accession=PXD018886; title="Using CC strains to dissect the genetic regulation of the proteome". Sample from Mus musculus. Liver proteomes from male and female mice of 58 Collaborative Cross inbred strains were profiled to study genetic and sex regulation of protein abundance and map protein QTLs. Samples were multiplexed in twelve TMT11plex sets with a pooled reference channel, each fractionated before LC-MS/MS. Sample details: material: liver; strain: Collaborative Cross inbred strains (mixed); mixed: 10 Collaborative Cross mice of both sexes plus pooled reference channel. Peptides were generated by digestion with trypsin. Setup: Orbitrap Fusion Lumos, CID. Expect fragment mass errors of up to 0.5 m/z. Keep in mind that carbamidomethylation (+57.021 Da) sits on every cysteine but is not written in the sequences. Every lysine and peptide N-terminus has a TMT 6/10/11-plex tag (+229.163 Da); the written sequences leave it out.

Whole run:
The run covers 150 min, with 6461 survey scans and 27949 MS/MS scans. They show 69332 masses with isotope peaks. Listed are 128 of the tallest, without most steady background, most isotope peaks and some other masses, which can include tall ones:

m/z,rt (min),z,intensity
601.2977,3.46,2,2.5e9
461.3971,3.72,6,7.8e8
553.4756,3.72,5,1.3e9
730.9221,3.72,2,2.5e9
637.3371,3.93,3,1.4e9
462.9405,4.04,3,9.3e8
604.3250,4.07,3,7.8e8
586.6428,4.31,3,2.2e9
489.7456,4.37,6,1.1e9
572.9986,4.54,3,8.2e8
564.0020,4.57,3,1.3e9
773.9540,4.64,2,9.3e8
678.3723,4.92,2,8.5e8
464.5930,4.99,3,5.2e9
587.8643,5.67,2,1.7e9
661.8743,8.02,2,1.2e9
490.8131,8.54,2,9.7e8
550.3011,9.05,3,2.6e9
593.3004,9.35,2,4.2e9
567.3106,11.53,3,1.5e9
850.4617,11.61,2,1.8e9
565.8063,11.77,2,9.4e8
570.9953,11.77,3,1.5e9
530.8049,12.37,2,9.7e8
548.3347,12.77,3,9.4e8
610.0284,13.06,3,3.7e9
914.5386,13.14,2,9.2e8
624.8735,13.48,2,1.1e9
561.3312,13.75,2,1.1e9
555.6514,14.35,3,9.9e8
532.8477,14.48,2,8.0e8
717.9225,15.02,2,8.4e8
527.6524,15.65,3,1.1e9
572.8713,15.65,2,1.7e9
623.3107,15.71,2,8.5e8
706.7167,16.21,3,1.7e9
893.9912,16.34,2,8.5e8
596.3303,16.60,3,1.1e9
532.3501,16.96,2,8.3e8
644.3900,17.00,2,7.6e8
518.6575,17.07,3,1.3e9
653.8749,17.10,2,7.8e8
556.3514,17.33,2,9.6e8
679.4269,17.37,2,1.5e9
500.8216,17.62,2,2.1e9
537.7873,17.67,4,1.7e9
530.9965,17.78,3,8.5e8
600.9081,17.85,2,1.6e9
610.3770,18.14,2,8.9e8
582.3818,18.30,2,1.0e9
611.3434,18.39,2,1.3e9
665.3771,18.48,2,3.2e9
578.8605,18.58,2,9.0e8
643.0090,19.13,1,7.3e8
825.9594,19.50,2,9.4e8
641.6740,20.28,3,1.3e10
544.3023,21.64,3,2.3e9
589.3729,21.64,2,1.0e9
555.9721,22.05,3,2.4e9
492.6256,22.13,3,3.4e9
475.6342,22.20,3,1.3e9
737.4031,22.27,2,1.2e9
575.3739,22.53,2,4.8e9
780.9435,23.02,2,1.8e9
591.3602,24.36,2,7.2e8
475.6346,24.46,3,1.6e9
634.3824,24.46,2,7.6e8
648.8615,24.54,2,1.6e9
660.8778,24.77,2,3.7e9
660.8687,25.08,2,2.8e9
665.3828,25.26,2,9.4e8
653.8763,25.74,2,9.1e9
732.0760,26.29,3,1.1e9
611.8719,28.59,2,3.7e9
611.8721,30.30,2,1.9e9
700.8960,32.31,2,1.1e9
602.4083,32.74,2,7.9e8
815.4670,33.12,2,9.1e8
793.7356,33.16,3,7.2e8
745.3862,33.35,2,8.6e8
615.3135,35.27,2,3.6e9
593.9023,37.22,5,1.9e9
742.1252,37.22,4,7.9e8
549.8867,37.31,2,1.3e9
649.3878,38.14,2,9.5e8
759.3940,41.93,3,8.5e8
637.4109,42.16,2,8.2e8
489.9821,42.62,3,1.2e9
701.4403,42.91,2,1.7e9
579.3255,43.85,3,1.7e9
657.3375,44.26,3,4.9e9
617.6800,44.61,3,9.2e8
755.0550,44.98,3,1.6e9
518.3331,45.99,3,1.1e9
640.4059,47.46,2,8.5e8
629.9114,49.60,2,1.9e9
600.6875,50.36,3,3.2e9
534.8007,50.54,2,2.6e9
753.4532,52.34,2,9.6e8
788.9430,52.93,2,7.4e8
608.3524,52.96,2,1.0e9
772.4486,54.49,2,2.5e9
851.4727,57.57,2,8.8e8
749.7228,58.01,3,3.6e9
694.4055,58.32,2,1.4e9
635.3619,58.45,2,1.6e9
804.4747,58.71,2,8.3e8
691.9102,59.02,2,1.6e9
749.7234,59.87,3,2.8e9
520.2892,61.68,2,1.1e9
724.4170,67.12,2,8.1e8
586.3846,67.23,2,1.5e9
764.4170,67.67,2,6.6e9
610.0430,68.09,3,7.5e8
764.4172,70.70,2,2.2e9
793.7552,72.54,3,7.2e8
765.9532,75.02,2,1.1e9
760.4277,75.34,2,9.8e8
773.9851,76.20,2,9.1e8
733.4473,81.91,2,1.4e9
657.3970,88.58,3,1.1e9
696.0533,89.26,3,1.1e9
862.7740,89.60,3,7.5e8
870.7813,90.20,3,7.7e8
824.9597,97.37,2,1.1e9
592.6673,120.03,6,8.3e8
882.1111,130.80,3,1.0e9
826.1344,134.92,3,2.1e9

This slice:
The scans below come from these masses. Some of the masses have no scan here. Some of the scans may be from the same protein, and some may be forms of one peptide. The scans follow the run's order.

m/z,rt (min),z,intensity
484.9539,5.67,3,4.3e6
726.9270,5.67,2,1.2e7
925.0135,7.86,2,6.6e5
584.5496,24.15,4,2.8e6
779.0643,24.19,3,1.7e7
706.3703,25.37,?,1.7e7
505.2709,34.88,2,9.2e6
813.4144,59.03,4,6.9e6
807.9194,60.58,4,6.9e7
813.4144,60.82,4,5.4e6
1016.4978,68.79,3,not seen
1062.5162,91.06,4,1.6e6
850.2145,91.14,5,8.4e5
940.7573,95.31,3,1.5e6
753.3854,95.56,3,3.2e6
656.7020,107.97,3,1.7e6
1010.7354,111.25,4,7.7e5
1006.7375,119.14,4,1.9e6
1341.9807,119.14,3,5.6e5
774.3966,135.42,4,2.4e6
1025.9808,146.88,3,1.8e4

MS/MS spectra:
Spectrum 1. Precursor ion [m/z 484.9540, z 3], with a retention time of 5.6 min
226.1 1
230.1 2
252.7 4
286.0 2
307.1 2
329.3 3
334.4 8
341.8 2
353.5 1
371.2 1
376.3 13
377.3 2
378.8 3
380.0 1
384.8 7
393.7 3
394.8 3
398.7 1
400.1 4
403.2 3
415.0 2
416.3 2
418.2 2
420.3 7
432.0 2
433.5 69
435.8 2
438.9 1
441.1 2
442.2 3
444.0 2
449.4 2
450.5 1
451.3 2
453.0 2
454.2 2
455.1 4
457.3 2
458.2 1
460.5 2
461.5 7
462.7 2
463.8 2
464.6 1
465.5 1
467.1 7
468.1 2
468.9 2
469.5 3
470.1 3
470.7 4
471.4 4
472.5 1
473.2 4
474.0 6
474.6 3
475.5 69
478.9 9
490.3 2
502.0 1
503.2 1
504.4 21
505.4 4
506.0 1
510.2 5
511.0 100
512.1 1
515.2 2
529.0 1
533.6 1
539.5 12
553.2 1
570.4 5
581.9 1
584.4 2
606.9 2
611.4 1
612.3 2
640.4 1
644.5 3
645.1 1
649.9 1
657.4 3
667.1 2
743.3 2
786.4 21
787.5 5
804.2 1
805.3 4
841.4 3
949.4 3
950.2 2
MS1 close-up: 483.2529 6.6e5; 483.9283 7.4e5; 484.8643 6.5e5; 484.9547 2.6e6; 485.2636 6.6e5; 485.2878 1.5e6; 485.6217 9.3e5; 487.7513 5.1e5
Possible identities:
1. QIVSEYAGK (confidence 99%)
Source protein: Coiled-coil domain-containing protein 93 (Ccdc93, Q7TQK5)
Fragment ions: b7^2+ at 511.0, y2 at 433.5, b6^2+ at 475.5, b5 at 786.4, y3 at 504.4, y1 at 376.3, b8^2+ or y8-H2O^2+ at 539.5, precursor-H2O^3+ at 478.9, y4^2+ at 334.4, b5 iso1 at 787.5, b3 at 570.4, b2 at 471.4, y3 iso1 at 505.4, b4 at 657.4, y6^2+ at 442.2, b6 at 949.4, y1 iso1 at 377.3, b2 iso1 at 472.5

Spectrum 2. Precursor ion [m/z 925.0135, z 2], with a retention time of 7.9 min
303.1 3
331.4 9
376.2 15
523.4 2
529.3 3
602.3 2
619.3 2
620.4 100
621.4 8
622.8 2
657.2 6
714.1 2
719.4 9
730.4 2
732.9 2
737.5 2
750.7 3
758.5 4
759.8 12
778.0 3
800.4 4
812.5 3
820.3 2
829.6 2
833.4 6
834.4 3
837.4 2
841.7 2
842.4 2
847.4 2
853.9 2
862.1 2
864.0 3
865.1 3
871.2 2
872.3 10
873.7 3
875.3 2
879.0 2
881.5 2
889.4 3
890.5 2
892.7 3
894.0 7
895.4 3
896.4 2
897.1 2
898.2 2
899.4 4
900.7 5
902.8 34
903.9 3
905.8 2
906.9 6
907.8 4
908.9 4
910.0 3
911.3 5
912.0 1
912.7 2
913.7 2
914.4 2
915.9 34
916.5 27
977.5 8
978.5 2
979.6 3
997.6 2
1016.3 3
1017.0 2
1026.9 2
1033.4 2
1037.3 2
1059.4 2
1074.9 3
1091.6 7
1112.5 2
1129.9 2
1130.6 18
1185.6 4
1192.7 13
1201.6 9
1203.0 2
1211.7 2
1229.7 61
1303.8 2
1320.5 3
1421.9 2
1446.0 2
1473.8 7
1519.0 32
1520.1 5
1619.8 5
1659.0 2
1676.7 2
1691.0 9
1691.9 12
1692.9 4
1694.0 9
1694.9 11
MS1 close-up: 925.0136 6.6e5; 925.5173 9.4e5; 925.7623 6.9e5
Possible identities:
1. TPTQTNGSNVPFK (confidence 99%)
Source protein: General transcription factor II-I (Gtf2i, Q9ESZ8)
Fragment ions: y3 at 620.4, b10 at 1229.7, precursor-H2O^2+ at 915.9, y12 at 1519.0, b9 at 1130.6, y1 at 376.2, y9 at 1192.7, y12^2+ at 759.8, b6 at 872.3, b1 at 331.4, y4 at 719.4, a10 at 1201.6, y3 iso1 at 621.4, y7 at 977.5, b12 at 1473.8, y8 at 1091.6, y5 at 833.4, b4 at 657.2, y12 iso1 at 1520.1, b5 at 758.5, y5 iso1 at 834.4, b3 at 529.3, a1 at 303.1, b10-H2O at 1211.7, y3-H2O at 602.3, y10-NH3 at 1303.8, y7 iso1 at 978.5

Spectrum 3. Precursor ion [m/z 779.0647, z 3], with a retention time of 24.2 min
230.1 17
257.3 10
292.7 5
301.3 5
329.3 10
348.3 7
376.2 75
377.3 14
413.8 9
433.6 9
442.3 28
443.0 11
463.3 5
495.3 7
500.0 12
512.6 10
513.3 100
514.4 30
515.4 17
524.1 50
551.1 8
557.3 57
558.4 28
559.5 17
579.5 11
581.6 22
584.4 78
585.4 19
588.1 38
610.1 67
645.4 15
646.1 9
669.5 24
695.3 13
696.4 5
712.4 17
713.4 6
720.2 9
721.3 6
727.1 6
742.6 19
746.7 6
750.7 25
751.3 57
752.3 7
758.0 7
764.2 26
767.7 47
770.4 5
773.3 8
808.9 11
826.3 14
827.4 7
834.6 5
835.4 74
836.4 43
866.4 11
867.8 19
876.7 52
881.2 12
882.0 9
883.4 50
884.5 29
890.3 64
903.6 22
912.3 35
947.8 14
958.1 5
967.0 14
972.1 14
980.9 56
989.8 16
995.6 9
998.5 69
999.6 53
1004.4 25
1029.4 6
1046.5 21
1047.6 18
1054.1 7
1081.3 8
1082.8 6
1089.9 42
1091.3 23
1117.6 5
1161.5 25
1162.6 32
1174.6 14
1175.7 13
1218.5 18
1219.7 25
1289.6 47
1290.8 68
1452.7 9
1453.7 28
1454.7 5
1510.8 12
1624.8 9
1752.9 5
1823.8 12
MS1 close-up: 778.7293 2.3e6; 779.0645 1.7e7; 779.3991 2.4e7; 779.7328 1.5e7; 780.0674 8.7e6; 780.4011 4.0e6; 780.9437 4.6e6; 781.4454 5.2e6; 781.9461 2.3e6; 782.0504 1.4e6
Possible identities:
1. VLDYDYYGAYGNQAHK (confidence 99%)
Source protein: Sarcosine dehydrogenase, mitochondrial (Sardh, Q99LB7)
Fragment ions: y2 at 513.3, y3 at 584.4, y1 at 376.2, b5 at 835.4, b6 at 998.5, b8^2+ at 610.1, y13^2+ at 890.3, y11^2+ at 751.3, b3 at 557.3, b15^2+ at 980.9, b6 iso1 at 999.6, b13^2+ at 876.7, y6 at 883.4, b9 at 1289.6, b5 iso1 at 836.4, y9^2+ at 588.1, b14^2+ at 912.3, y2 iso1 at 514.4, y6 iso1 at 884.5, b2 at 442.3, y15^2+ at 1004.4, b7 at 1161.5, y10^2+ at 669.5, y7 at 1046.5, y3 iso1 at 585.4, b8 at 1218.5, y4 at 712.4, b9^2+ at 645.4, y14^2+ at 947.8, y1 iso1 at 377.3, y5 at 826.3, y9 at 1174.6, b6^2+ at 500.0, y6-NH3 at 866.4, y2^2+ at 257.3, b1 at 329.3, b10 at 1452.7, y5^2+ at 413.8, precursor-H2O^3+ at 773.3, y5 iso1 at 827.4, y2-H2O at 495.3, y4 iso1 at 713.4, b10^2+ at 727.1, a1 at 301.3, y3^2+ at 292.7, y8 at 1117.6

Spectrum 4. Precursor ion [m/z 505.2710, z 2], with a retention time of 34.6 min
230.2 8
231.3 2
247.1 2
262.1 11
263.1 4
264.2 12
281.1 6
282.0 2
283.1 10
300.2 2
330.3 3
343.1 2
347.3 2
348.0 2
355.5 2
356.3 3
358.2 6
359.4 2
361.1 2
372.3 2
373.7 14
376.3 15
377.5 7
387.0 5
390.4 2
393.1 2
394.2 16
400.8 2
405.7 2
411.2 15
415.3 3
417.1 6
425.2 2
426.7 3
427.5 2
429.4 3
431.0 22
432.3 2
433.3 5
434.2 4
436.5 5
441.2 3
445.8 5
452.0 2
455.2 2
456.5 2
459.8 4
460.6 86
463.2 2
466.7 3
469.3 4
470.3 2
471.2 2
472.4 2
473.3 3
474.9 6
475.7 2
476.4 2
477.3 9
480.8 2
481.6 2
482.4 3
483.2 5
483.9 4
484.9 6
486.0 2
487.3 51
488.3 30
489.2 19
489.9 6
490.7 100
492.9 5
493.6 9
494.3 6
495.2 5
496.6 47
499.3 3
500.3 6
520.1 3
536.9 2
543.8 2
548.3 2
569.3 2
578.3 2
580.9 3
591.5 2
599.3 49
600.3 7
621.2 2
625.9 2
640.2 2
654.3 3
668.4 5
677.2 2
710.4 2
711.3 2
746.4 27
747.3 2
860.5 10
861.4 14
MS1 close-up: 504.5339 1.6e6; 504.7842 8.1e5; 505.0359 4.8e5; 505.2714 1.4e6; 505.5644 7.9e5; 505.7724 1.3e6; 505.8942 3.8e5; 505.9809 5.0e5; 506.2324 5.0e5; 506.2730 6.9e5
Possible identities:
1. GAAAVFNM (confidence 98%)
Source protein: Sarcosine dehydrogenase, mitochondrial (Sardh, Q99LB7)
Fragment ions: b5 at 599.3, precursor-H2O^2+ at 496.6, b6 at 746.4, y3-NH3 at 394.2, y3 or b3-H2O at 411.2, y2 at 264.2, b7 at 860.5, b5 iso1 at 600.3, b2 at 358.2, b4 at 500.3, b3 at 429.4, a2 at 330.3, b6 iso1 at 747.3

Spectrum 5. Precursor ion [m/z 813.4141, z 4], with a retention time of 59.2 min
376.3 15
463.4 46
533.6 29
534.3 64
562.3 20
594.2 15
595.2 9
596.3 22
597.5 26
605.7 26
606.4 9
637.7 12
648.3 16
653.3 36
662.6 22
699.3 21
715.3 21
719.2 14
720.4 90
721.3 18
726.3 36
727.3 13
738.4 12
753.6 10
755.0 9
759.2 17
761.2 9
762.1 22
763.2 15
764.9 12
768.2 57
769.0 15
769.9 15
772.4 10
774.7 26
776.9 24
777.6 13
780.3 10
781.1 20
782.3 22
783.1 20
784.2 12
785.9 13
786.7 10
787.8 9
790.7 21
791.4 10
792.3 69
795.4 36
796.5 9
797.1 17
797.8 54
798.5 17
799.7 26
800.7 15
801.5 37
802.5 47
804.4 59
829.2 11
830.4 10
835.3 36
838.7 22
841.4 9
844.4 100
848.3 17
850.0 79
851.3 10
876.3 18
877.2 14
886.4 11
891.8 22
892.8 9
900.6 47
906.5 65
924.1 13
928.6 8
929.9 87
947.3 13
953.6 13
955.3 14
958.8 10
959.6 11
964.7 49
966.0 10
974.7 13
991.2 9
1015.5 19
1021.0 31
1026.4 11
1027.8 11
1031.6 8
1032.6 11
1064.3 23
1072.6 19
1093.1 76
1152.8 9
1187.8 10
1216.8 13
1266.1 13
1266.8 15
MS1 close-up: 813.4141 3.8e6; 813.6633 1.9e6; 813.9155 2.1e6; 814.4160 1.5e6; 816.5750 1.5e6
Possible identities: unassigned

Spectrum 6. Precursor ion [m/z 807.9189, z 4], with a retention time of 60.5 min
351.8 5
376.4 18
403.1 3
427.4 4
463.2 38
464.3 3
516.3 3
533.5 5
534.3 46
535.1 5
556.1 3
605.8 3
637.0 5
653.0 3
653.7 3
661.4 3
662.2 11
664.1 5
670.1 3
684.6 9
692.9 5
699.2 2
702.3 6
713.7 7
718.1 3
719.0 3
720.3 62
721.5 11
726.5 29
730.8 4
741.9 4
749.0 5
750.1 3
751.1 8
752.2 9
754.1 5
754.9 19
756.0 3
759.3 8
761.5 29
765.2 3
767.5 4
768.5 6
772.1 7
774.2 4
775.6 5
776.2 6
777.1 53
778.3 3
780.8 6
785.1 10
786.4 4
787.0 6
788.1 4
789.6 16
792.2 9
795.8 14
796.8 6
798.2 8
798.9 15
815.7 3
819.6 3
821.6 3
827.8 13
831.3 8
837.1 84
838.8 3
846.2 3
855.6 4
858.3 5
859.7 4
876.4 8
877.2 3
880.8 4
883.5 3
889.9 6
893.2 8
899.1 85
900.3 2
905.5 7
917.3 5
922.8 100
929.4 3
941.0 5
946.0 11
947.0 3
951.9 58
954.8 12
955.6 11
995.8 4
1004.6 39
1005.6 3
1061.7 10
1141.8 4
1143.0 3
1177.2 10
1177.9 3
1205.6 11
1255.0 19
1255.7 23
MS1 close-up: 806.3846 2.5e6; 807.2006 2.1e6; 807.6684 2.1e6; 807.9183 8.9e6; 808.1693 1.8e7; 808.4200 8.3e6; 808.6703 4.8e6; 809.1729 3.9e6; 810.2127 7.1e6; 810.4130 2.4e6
Possible identities:
1. VAAVETEHGSIQTPCVVNCAGVWASK (confidence 99%)
Source protein: Sarcosine dehydrogenase, mitochondrial (Sardh, Q99LB7)
Fragment ions: y4 at 720.3, b13^2+ at 777.1, y3 at 534.3, b17^2+ at 1004.6, y2 at 463.2, b12^2+ at 726.5, b22^2+ at 1255.0, y1 at 376.4, b16^2+ at 954.8, y4 iso1 at 721.5, b21^2+ at 1205.6, b11^2+ at 662.2, b16-H2O^2+ at 946.0, b20^2+ at 1177.2, b18^2+ at 1061.7, y3 iso1 at 535.1, y2 iso1 at 464.3, b5 at 699.2

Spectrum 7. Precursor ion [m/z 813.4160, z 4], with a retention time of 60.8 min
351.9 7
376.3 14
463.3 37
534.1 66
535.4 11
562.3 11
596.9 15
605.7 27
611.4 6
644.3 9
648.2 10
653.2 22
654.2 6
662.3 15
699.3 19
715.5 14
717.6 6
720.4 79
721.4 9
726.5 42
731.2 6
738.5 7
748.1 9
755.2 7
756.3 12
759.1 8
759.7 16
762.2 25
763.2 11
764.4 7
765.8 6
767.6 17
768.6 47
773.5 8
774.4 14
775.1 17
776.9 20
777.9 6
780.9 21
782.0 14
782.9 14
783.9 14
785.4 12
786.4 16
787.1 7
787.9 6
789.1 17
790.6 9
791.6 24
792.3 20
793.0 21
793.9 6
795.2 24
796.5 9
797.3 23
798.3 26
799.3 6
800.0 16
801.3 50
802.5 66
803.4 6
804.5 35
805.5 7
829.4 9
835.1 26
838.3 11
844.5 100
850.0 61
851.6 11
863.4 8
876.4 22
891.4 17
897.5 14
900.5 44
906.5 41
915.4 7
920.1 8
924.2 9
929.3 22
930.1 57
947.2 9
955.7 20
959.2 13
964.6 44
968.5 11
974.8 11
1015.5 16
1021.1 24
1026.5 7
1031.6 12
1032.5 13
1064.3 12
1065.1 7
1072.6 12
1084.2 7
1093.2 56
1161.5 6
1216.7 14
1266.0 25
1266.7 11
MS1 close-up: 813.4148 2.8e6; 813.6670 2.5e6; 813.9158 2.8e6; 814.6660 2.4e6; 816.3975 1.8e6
Possible identities: no peptide assigned

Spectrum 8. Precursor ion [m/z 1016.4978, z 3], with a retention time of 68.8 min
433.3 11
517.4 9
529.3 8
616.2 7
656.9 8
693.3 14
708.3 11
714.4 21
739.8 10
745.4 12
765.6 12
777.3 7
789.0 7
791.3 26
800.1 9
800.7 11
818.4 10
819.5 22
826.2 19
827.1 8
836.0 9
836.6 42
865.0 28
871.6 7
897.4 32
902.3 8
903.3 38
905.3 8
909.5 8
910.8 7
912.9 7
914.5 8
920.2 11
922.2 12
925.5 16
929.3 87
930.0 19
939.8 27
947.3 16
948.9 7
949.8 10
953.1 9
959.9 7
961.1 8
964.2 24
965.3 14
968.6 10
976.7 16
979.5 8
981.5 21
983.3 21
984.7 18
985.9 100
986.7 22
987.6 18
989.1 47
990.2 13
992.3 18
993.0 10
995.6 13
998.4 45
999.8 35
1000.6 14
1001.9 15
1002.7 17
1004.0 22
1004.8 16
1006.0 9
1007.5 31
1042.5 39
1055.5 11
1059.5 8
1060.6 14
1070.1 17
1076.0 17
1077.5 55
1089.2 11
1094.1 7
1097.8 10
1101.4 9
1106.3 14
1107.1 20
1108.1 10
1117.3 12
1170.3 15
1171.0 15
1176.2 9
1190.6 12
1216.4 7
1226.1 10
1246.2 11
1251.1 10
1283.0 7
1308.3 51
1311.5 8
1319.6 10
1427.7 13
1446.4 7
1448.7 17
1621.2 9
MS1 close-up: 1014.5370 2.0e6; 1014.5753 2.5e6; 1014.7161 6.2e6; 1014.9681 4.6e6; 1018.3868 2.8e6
Possible identities:
1. NASNPLAHYDDTAEEILQQCDGK (confidence 99%)
Source protein: Cystathionine beta-synthase (Cbs, Q91WT9)
Fragment ions: b16^2+ at 985.9, b15^2+ at 929.3, y7 at 1077.5, b21^2+ at 1308.3, y15-H2O^2+ at 998.4, y5 at 836.6, b17^2+ at 1042.5, b7 at 897.4, y15^2+ at 1007.5, b14^2+ at 865.0, y6 at 964.2, b11^2+ at 714.4, b6 at 826.2, y10 at 1448.7, y16^2+ at 1076.0, y6 iso1 at 965.3, b11 at 1427.7, y8 at 1190.6, y4 at 708.3, y2 at 433.3, y5-H2O at 818.4, y9 at 1319.6, y22^3+ at 902.3, y7-H2O at 1059.5, b6 iso1 at 827.1, b10^2+ at 656.9, b4 at 616.2, y19^2+ at 1216.4

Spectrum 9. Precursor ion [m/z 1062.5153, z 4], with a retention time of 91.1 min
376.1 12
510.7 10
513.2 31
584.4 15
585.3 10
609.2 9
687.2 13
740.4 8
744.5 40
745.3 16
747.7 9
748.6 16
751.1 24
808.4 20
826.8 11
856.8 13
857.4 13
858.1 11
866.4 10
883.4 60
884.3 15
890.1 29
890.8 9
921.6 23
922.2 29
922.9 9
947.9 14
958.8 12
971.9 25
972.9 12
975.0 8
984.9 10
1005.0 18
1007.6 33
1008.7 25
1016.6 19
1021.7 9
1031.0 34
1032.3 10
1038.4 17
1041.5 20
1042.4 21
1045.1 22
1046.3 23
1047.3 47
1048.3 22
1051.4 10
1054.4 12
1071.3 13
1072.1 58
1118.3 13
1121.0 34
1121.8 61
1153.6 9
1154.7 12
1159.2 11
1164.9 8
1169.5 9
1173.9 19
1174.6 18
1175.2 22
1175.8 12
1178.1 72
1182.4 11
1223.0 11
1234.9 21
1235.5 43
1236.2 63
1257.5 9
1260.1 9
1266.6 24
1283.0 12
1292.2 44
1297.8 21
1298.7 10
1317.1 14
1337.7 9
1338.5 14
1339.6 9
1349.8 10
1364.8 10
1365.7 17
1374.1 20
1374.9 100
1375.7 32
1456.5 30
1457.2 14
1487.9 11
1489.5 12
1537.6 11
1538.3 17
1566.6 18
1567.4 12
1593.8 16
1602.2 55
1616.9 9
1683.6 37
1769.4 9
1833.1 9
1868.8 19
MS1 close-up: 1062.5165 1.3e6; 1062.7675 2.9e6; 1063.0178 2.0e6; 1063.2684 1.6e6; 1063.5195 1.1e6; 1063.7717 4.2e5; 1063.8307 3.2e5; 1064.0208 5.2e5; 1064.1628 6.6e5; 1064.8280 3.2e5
Against scan 3, this peptide measures about 1911.86 Da heavier. Shared peaks include scan 3's y1, y2, y3, y6, y7, y9 and y13^2+.
Possible identities:
1. QGWERPGWFNPQETAQVLDYDYYGAYGNQAHK (confidence 99%)
Source protein: Sarcosine dehydrogenase, mitochondrial (Sardh, Q99LB7)
Fragment ions: y6 at 883.4, b19^2+ at 1235.5, b10^2+ at 744.5, b17^2+ at 1121.0, b15^2+ at 1007.6, y2 at 513.2, y13^2+ at 890.1, b14^2+ at 971.9, y7 at 1046.3, b13^2+ at 921.6, y12^2+ or y5-H2O at 808.4, b21^2+ at 1374.1, b11-H2O at 1566.6, y9 at 1174.6, y3 at 584.4, y6 iso1 at 884.3, b12^2+ at 856.8, b16^2+ at 1071.3, b9^2+ at 687.2, y1 at 376.1, b23^2+ at 1537.6, y6-NH3 at 866.4, y10 at 1337.7

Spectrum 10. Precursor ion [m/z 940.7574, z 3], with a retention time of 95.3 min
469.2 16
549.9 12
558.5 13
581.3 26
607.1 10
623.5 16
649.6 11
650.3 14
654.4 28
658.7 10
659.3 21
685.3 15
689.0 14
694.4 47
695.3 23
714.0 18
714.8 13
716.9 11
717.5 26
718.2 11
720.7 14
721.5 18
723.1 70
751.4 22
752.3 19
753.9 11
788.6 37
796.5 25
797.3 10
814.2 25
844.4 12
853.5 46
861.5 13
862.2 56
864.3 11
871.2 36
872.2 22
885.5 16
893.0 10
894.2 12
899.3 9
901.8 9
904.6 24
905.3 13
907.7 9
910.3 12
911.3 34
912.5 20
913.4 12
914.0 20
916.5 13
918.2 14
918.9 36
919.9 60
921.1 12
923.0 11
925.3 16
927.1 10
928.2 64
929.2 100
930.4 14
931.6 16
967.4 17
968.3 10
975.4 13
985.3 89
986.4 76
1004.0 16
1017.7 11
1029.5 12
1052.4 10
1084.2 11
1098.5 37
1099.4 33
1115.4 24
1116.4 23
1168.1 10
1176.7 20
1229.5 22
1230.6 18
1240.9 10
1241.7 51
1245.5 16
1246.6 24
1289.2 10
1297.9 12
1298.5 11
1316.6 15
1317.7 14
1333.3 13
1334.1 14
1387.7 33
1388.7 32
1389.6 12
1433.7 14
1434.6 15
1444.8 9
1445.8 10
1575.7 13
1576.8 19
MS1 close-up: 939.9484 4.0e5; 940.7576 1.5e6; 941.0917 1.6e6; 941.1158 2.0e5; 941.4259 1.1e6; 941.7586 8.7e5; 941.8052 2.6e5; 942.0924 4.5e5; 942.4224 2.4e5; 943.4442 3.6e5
Possible identities:
1. GFFLGCGFNSAGMM(+15.99)LGGGCGQELAH (confidence 95%)
Source protein: Sarcosine dehydrogenase, mitochondrial (Sardh, Q99LB7)
Fragment ions: y10 at 985.3, b12^2+ at 723.1, y9 at 928.2, b14^2+ at 862.2, b4 at 694.4, y17^2+ at 853.5, y11 at 1098.5, b13^2+ at 788.6, y8 at 871.2, b15^2+ at 918.9, b6 at 911.3, b11 at 1387.7, b11 iso1 at 1388.7, b3 at 581.3, y14^2+ at 717.5, y16^2+ at 796.5, y7 at 814.2, b8 at 1115.4, b4 iso1 at 695.3, y8 iso1 at 872.2, b5 at 751.4, b9 at 1229.5, b6 iso1 at 912.5, b9 iso1 at 1230.6, y12 at 1245.5, b18^2+ at 1004.0, y4 at 469.2, b10 at 1316.6, b10 iso1 at 1317.7, b17^2+ at 975.4, b13 at 1575.7, b10-H2O at 1298.5, b22^2+ at 1240.9, y18^2+ at 927.1

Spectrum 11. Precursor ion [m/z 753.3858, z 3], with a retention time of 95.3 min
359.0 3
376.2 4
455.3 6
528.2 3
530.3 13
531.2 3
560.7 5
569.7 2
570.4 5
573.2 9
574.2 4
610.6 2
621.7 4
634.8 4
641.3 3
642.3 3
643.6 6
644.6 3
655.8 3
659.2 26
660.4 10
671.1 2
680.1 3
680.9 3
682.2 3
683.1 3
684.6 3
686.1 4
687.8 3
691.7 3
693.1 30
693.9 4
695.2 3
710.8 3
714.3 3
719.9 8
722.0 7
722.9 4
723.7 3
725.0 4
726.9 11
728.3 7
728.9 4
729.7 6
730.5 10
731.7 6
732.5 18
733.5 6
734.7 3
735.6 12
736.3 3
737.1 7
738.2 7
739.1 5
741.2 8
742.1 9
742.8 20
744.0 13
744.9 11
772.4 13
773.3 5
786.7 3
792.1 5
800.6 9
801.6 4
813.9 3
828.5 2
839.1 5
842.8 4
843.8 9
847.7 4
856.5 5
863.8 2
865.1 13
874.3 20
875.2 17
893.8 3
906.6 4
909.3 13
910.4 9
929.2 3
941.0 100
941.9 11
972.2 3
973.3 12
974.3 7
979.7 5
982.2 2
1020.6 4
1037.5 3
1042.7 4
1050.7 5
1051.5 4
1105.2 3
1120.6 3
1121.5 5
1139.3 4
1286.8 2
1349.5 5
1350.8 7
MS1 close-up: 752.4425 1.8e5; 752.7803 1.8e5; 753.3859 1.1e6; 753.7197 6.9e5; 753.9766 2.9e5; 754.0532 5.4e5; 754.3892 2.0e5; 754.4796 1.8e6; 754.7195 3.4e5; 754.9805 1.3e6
Possible identities:
1. DLDWDVFTQHIEGAINR (confidence 99%)
Source protein: Sarcosine dehydrogenase, mitochondrial (Sardh, Q99LB7)
Fragment ions: y12^2+ at 693.1, y6 at 659.2, b5 at 874.3, b12^2+ at 865.1, y5 at 530.3, y7 at 772.4, y8 at 909.3, b6 at 973.3, y6 iso1 at 660.4, y14^2+ at 843.8, b3 at 573.2, b11^2+ at 800.6, y8 iso1 at 910.4, b6 iso1 at 974.3, y7 iso1 at 773.3, b9 at 1349.5, b3 iso1 at 574.2, y9 at 1037.5, y5 iso1 at 531.2, y10^2+ at 569.7

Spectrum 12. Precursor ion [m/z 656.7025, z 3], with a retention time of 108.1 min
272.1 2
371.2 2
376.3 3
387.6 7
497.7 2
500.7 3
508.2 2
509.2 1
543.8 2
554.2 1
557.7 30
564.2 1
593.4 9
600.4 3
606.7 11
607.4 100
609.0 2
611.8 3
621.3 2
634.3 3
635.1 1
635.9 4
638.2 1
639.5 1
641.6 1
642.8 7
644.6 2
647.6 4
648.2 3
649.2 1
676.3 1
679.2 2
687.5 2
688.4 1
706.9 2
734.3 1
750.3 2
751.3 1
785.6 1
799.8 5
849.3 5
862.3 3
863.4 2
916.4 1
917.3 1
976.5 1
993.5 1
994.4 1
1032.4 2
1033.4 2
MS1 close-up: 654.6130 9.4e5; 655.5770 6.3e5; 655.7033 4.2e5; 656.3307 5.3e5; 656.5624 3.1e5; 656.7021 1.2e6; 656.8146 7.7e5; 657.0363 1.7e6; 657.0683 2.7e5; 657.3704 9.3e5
Possible identities:
1. LSFVGELGWELHVPR (confidence 90%)
Source protein: Sarcosine dehydrogenase, mitochondrial (Sardh, Q99LB7)
Fragment ions: b6 at 862.3, y6 at 750.3, y4 at 508.2, y5 at 621.3, b6 iso1 at 863.4, y8 at 993.5, y6 iso1 at 751.3, y4 iso1 at 509.2

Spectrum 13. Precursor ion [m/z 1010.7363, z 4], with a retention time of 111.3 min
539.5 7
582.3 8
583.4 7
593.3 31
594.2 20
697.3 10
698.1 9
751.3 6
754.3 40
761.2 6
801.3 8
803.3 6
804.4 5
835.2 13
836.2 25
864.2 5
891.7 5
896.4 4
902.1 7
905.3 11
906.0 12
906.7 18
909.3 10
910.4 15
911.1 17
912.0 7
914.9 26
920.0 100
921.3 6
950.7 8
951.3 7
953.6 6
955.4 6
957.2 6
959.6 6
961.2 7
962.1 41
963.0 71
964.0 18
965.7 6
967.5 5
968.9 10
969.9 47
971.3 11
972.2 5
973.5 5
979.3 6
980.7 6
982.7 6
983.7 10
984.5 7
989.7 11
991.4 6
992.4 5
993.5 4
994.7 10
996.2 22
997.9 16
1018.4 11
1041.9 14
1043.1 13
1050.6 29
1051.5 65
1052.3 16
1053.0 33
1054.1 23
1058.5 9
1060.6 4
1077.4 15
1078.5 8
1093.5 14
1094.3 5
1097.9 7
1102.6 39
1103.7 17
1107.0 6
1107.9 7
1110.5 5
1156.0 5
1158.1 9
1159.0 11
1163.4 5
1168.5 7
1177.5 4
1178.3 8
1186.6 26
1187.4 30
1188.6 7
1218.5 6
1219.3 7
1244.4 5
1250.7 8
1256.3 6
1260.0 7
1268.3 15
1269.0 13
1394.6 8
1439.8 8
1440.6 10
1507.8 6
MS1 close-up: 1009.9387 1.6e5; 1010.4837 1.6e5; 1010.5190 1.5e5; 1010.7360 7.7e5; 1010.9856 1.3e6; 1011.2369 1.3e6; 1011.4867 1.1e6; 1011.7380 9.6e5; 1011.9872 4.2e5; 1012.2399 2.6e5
Possible identities:
1. SLYPLM(+15.99)NVDDLYGTLYVPQDGTM(+15.99)DPAGTCTTLTR (confidence 90%)
Source protein: Sarcosine dehydrogenase, mitochondrial (Sardh, Q99LB7)
Fragment ions: b3 at 593.3, y19^2+ at 1050.6, y10 at 1077.4, y18^2+ at 968.9, y8 at 909.3, y13 at 1440.6, a9 at 1250.7, y10 iso1 at 1078.5, b6 at 950.7, y20^2+ at 1107.0, y6 at 751.3

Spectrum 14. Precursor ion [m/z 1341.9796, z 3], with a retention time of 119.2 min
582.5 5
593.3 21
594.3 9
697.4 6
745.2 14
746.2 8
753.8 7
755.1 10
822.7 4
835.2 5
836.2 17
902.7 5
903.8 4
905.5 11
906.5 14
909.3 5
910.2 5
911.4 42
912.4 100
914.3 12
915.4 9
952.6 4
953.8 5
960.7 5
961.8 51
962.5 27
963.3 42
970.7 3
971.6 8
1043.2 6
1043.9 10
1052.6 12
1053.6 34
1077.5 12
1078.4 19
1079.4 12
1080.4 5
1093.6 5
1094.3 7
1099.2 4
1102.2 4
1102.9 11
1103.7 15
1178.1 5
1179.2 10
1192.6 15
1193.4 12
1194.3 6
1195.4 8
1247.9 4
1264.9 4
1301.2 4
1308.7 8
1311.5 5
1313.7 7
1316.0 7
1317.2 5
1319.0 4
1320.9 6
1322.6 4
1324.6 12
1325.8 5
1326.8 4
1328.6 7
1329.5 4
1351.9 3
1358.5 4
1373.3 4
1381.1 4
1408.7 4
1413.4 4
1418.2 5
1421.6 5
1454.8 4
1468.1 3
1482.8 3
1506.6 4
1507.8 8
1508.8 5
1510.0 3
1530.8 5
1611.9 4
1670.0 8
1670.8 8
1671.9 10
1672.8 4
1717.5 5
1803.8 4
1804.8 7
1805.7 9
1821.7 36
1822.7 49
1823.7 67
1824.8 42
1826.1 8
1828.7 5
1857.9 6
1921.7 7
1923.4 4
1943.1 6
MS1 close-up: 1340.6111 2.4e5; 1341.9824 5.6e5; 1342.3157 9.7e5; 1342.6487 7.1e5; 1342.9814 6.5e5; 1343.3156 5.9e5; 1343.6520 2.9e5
Against scan 13, this peptide measures about 16.00 Da lighter. Shared peaks include that scan's b3, y8 and y10. Shifted by that mass, divided by the ion's charge: scan 13's y20^2+ to 1099.2.
Possible identities:
1. SLYPLM(+15.99)NVDDLYGTLYVPQDGTMDPAGTCTTLTR (confidence 90%)
Source protein: Sarcosine dehydrogenase, mitochondrial (Sardh, Q99LB7)
Fragment ions: y17 iso1 at 1822.7, y17^2+ at 911.4, y17 at 1821.7, y9-H2O at 962.5, b3 at 593.3, y11 at 1192.6, y10 at 1077.5, y11 iso1 at 1193.4, b16^2+ at 1052.6, b3 iso1 at 594.3, b12 iso1 at 1670.8, b12 at 1670.0, y22^2+ at 1178.1, y8 at 909.3, y20^2+ at 1099.2, b11 at 1506.6, b17^2+ at 1102.2

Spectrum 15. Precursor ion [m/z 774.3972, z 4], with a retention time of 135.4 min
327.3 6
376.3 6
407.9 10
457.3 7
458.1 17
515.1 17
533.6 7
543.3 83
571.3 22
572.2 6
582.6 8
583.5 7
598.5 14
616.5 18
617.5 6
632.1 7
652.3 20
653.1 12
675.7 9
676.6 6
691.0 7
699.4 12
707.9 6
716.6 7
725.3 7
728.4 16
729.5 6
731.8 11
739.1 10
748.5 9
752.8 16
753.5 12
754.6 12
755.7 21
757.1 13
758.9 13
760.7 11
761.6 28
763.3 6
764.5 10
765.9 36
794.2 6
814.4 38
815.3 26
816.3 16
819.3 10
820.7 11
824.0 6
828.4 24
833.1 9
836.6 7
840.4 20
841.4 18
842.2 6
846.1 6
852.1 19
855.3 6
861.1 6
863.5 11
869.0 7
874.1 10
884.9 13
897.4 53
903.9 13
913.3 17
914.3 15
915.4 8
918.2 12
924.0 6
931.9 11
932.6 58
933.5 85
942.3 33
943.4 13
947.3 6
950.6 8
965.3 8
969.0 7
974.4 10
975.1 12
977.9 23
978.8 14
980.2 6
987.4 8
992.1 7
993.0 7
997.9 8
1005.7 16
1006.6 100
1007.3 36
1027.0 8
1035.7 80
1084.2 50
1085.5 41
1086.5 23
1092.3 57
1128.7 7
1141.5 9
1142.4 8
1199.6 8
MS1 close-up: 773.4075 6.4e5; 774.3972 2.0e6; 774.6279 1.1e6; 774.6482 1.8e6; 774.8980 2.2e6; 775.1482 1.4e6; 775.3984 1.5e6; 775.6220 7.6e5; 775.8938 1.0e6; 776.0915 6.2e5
Possible identities:
1. DILQDVLDADLSNEAFPFSTHQLVR and a sodium ion in place of a proton (+21.982 Da), position not fixed by the fragments (confidence 90%)
Source protein: Sarcosine dehydrogenase, mitochondrial (Sardh, Q99LB7)
Fragment ions: a3 at 543.3, b15^2+ at 932.6, b14^2+ at 897.4, b5 at 814.4, y16^2+ at 942.3, b5 iso1 at 815.3, b3 at 571.3, y5 at 652.3, y7 at 840.4, y4 at 515.1, b2 at 458.1, y15^2+ at 884.9, y6 at 753.5, b4 at 699.4, b12^2+ at 764.5, b8 at 1141.5, b8 iso1 at 1142.4, y8 at 987.4, b3 iso1 at 572.2

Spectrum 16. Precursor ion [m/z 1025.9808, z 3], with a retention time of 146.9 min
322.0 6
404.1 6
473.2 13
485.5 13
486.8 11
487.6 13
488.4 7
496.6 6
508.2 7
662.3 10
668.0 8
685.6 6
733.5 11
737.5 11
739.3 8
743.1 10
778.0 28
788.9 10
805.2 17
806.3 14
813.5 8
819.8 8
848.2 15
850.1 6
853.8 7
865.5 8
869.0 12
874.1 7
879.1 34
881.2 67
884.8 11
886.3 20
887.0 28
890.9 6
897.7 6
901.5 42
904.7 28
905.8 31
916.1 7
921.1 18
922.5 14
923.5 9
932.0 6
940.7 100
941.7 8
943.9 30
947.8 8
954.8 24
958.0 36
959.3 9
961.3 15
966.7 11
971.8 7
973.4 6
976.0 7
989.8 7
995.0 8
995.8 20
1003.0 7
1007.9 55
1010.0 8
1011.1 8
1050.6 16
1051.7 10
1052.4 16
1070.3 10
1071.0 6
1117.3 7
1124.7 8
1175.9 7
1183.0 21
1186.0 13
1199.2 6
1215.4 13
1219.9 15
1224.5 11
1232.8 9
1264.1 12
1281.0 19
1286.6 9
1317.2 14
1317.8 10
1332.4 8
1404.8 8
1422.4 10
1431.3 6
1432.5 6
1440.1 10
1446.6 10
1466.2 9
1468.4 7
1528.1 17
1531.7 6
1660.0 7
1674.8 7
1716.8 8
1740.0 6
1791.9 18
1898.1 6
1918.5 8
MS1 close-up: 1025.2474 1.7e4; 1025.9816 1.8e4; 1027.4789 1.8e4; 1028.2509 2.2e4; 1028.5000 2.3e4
Possible identities: not identified

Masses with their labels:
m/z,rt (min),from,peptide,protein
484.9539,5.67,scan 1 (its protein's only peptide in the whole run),QIVSEYAGK,Ccdc93 (rests on one peptide)
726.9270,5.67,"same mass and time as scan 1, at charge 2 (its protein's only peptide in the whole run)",QIVSEYAGK,Ccdc93 (rests on one peptide)
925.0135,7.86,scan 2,TPTQTNGSNVPFK,Gtf2i
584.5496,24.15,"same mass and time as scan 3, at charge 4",VLDYDYYGAYGNQAHK,Sardh
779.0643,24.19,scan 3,VLDYDYYGAYGNQAHK,Sardh
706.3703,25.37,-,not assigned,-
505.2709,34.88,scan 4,GAAAVFNM,Sardh
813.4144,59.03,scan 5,not assigned,-
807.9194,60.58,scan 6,VAAVETEHGSIQTPCVVNCAGVWASK,Sardh
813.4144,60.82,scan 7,not assigned,-
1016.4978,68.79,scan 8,NASNPLAHYDDTAEEILQQCDGK,Cbs
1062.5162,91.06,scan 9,QGWERPGWFNPQETAQVLDYDYYGAYGNQAHK,Sardh
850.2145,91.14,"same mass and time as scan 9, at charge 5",QGWERPGWFNPQETAQVLDYDYYGAYGNQAHK,Sardh
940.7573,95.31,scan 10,GFFLGCGFNSAGMM(+15.99)LGGGCGQELAH,Sardh
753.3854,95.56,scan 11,DLDWDVFTQHIEGAINR,Sardh
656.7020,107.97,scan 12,LSFVGELGWELHVPR,Sardh
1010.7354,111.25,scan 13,SLYPLM(+15.99)NVDDLYGTLYVPQDGTM(+15.99)DPAGTCTTLTR,Sardh
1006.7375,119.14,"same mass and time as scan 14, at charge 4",SLYPLM(+15.99)NVDDLYGTLYVPQDGTMDPAGTCTTLTR,Sardh
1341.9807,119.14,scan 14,SLYPLM(+15.99)NVDDLYGTLYVPQDGTMDPAGTCTTLTR,Sardh
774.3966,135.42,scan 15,DILQDVLDADLSNEAFPFSTHQLVR + a sodium ion in place of a proton (+21.982 Da) (site open),Sardh
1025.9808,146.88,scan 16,not assigned,-

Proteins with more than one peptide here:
- Scans 3, 4, 6, 9, 10, 11, 12, 13, 14 and 15: 9 peptides of Sarcosine dehydrogenase, mitochondrial (Sardh, Q99LB7). These scans cover residues 190-223, 253-278, 352-368, 403-427, 504-535, 567-574, 693-717 and 728-742 of its 919 residues.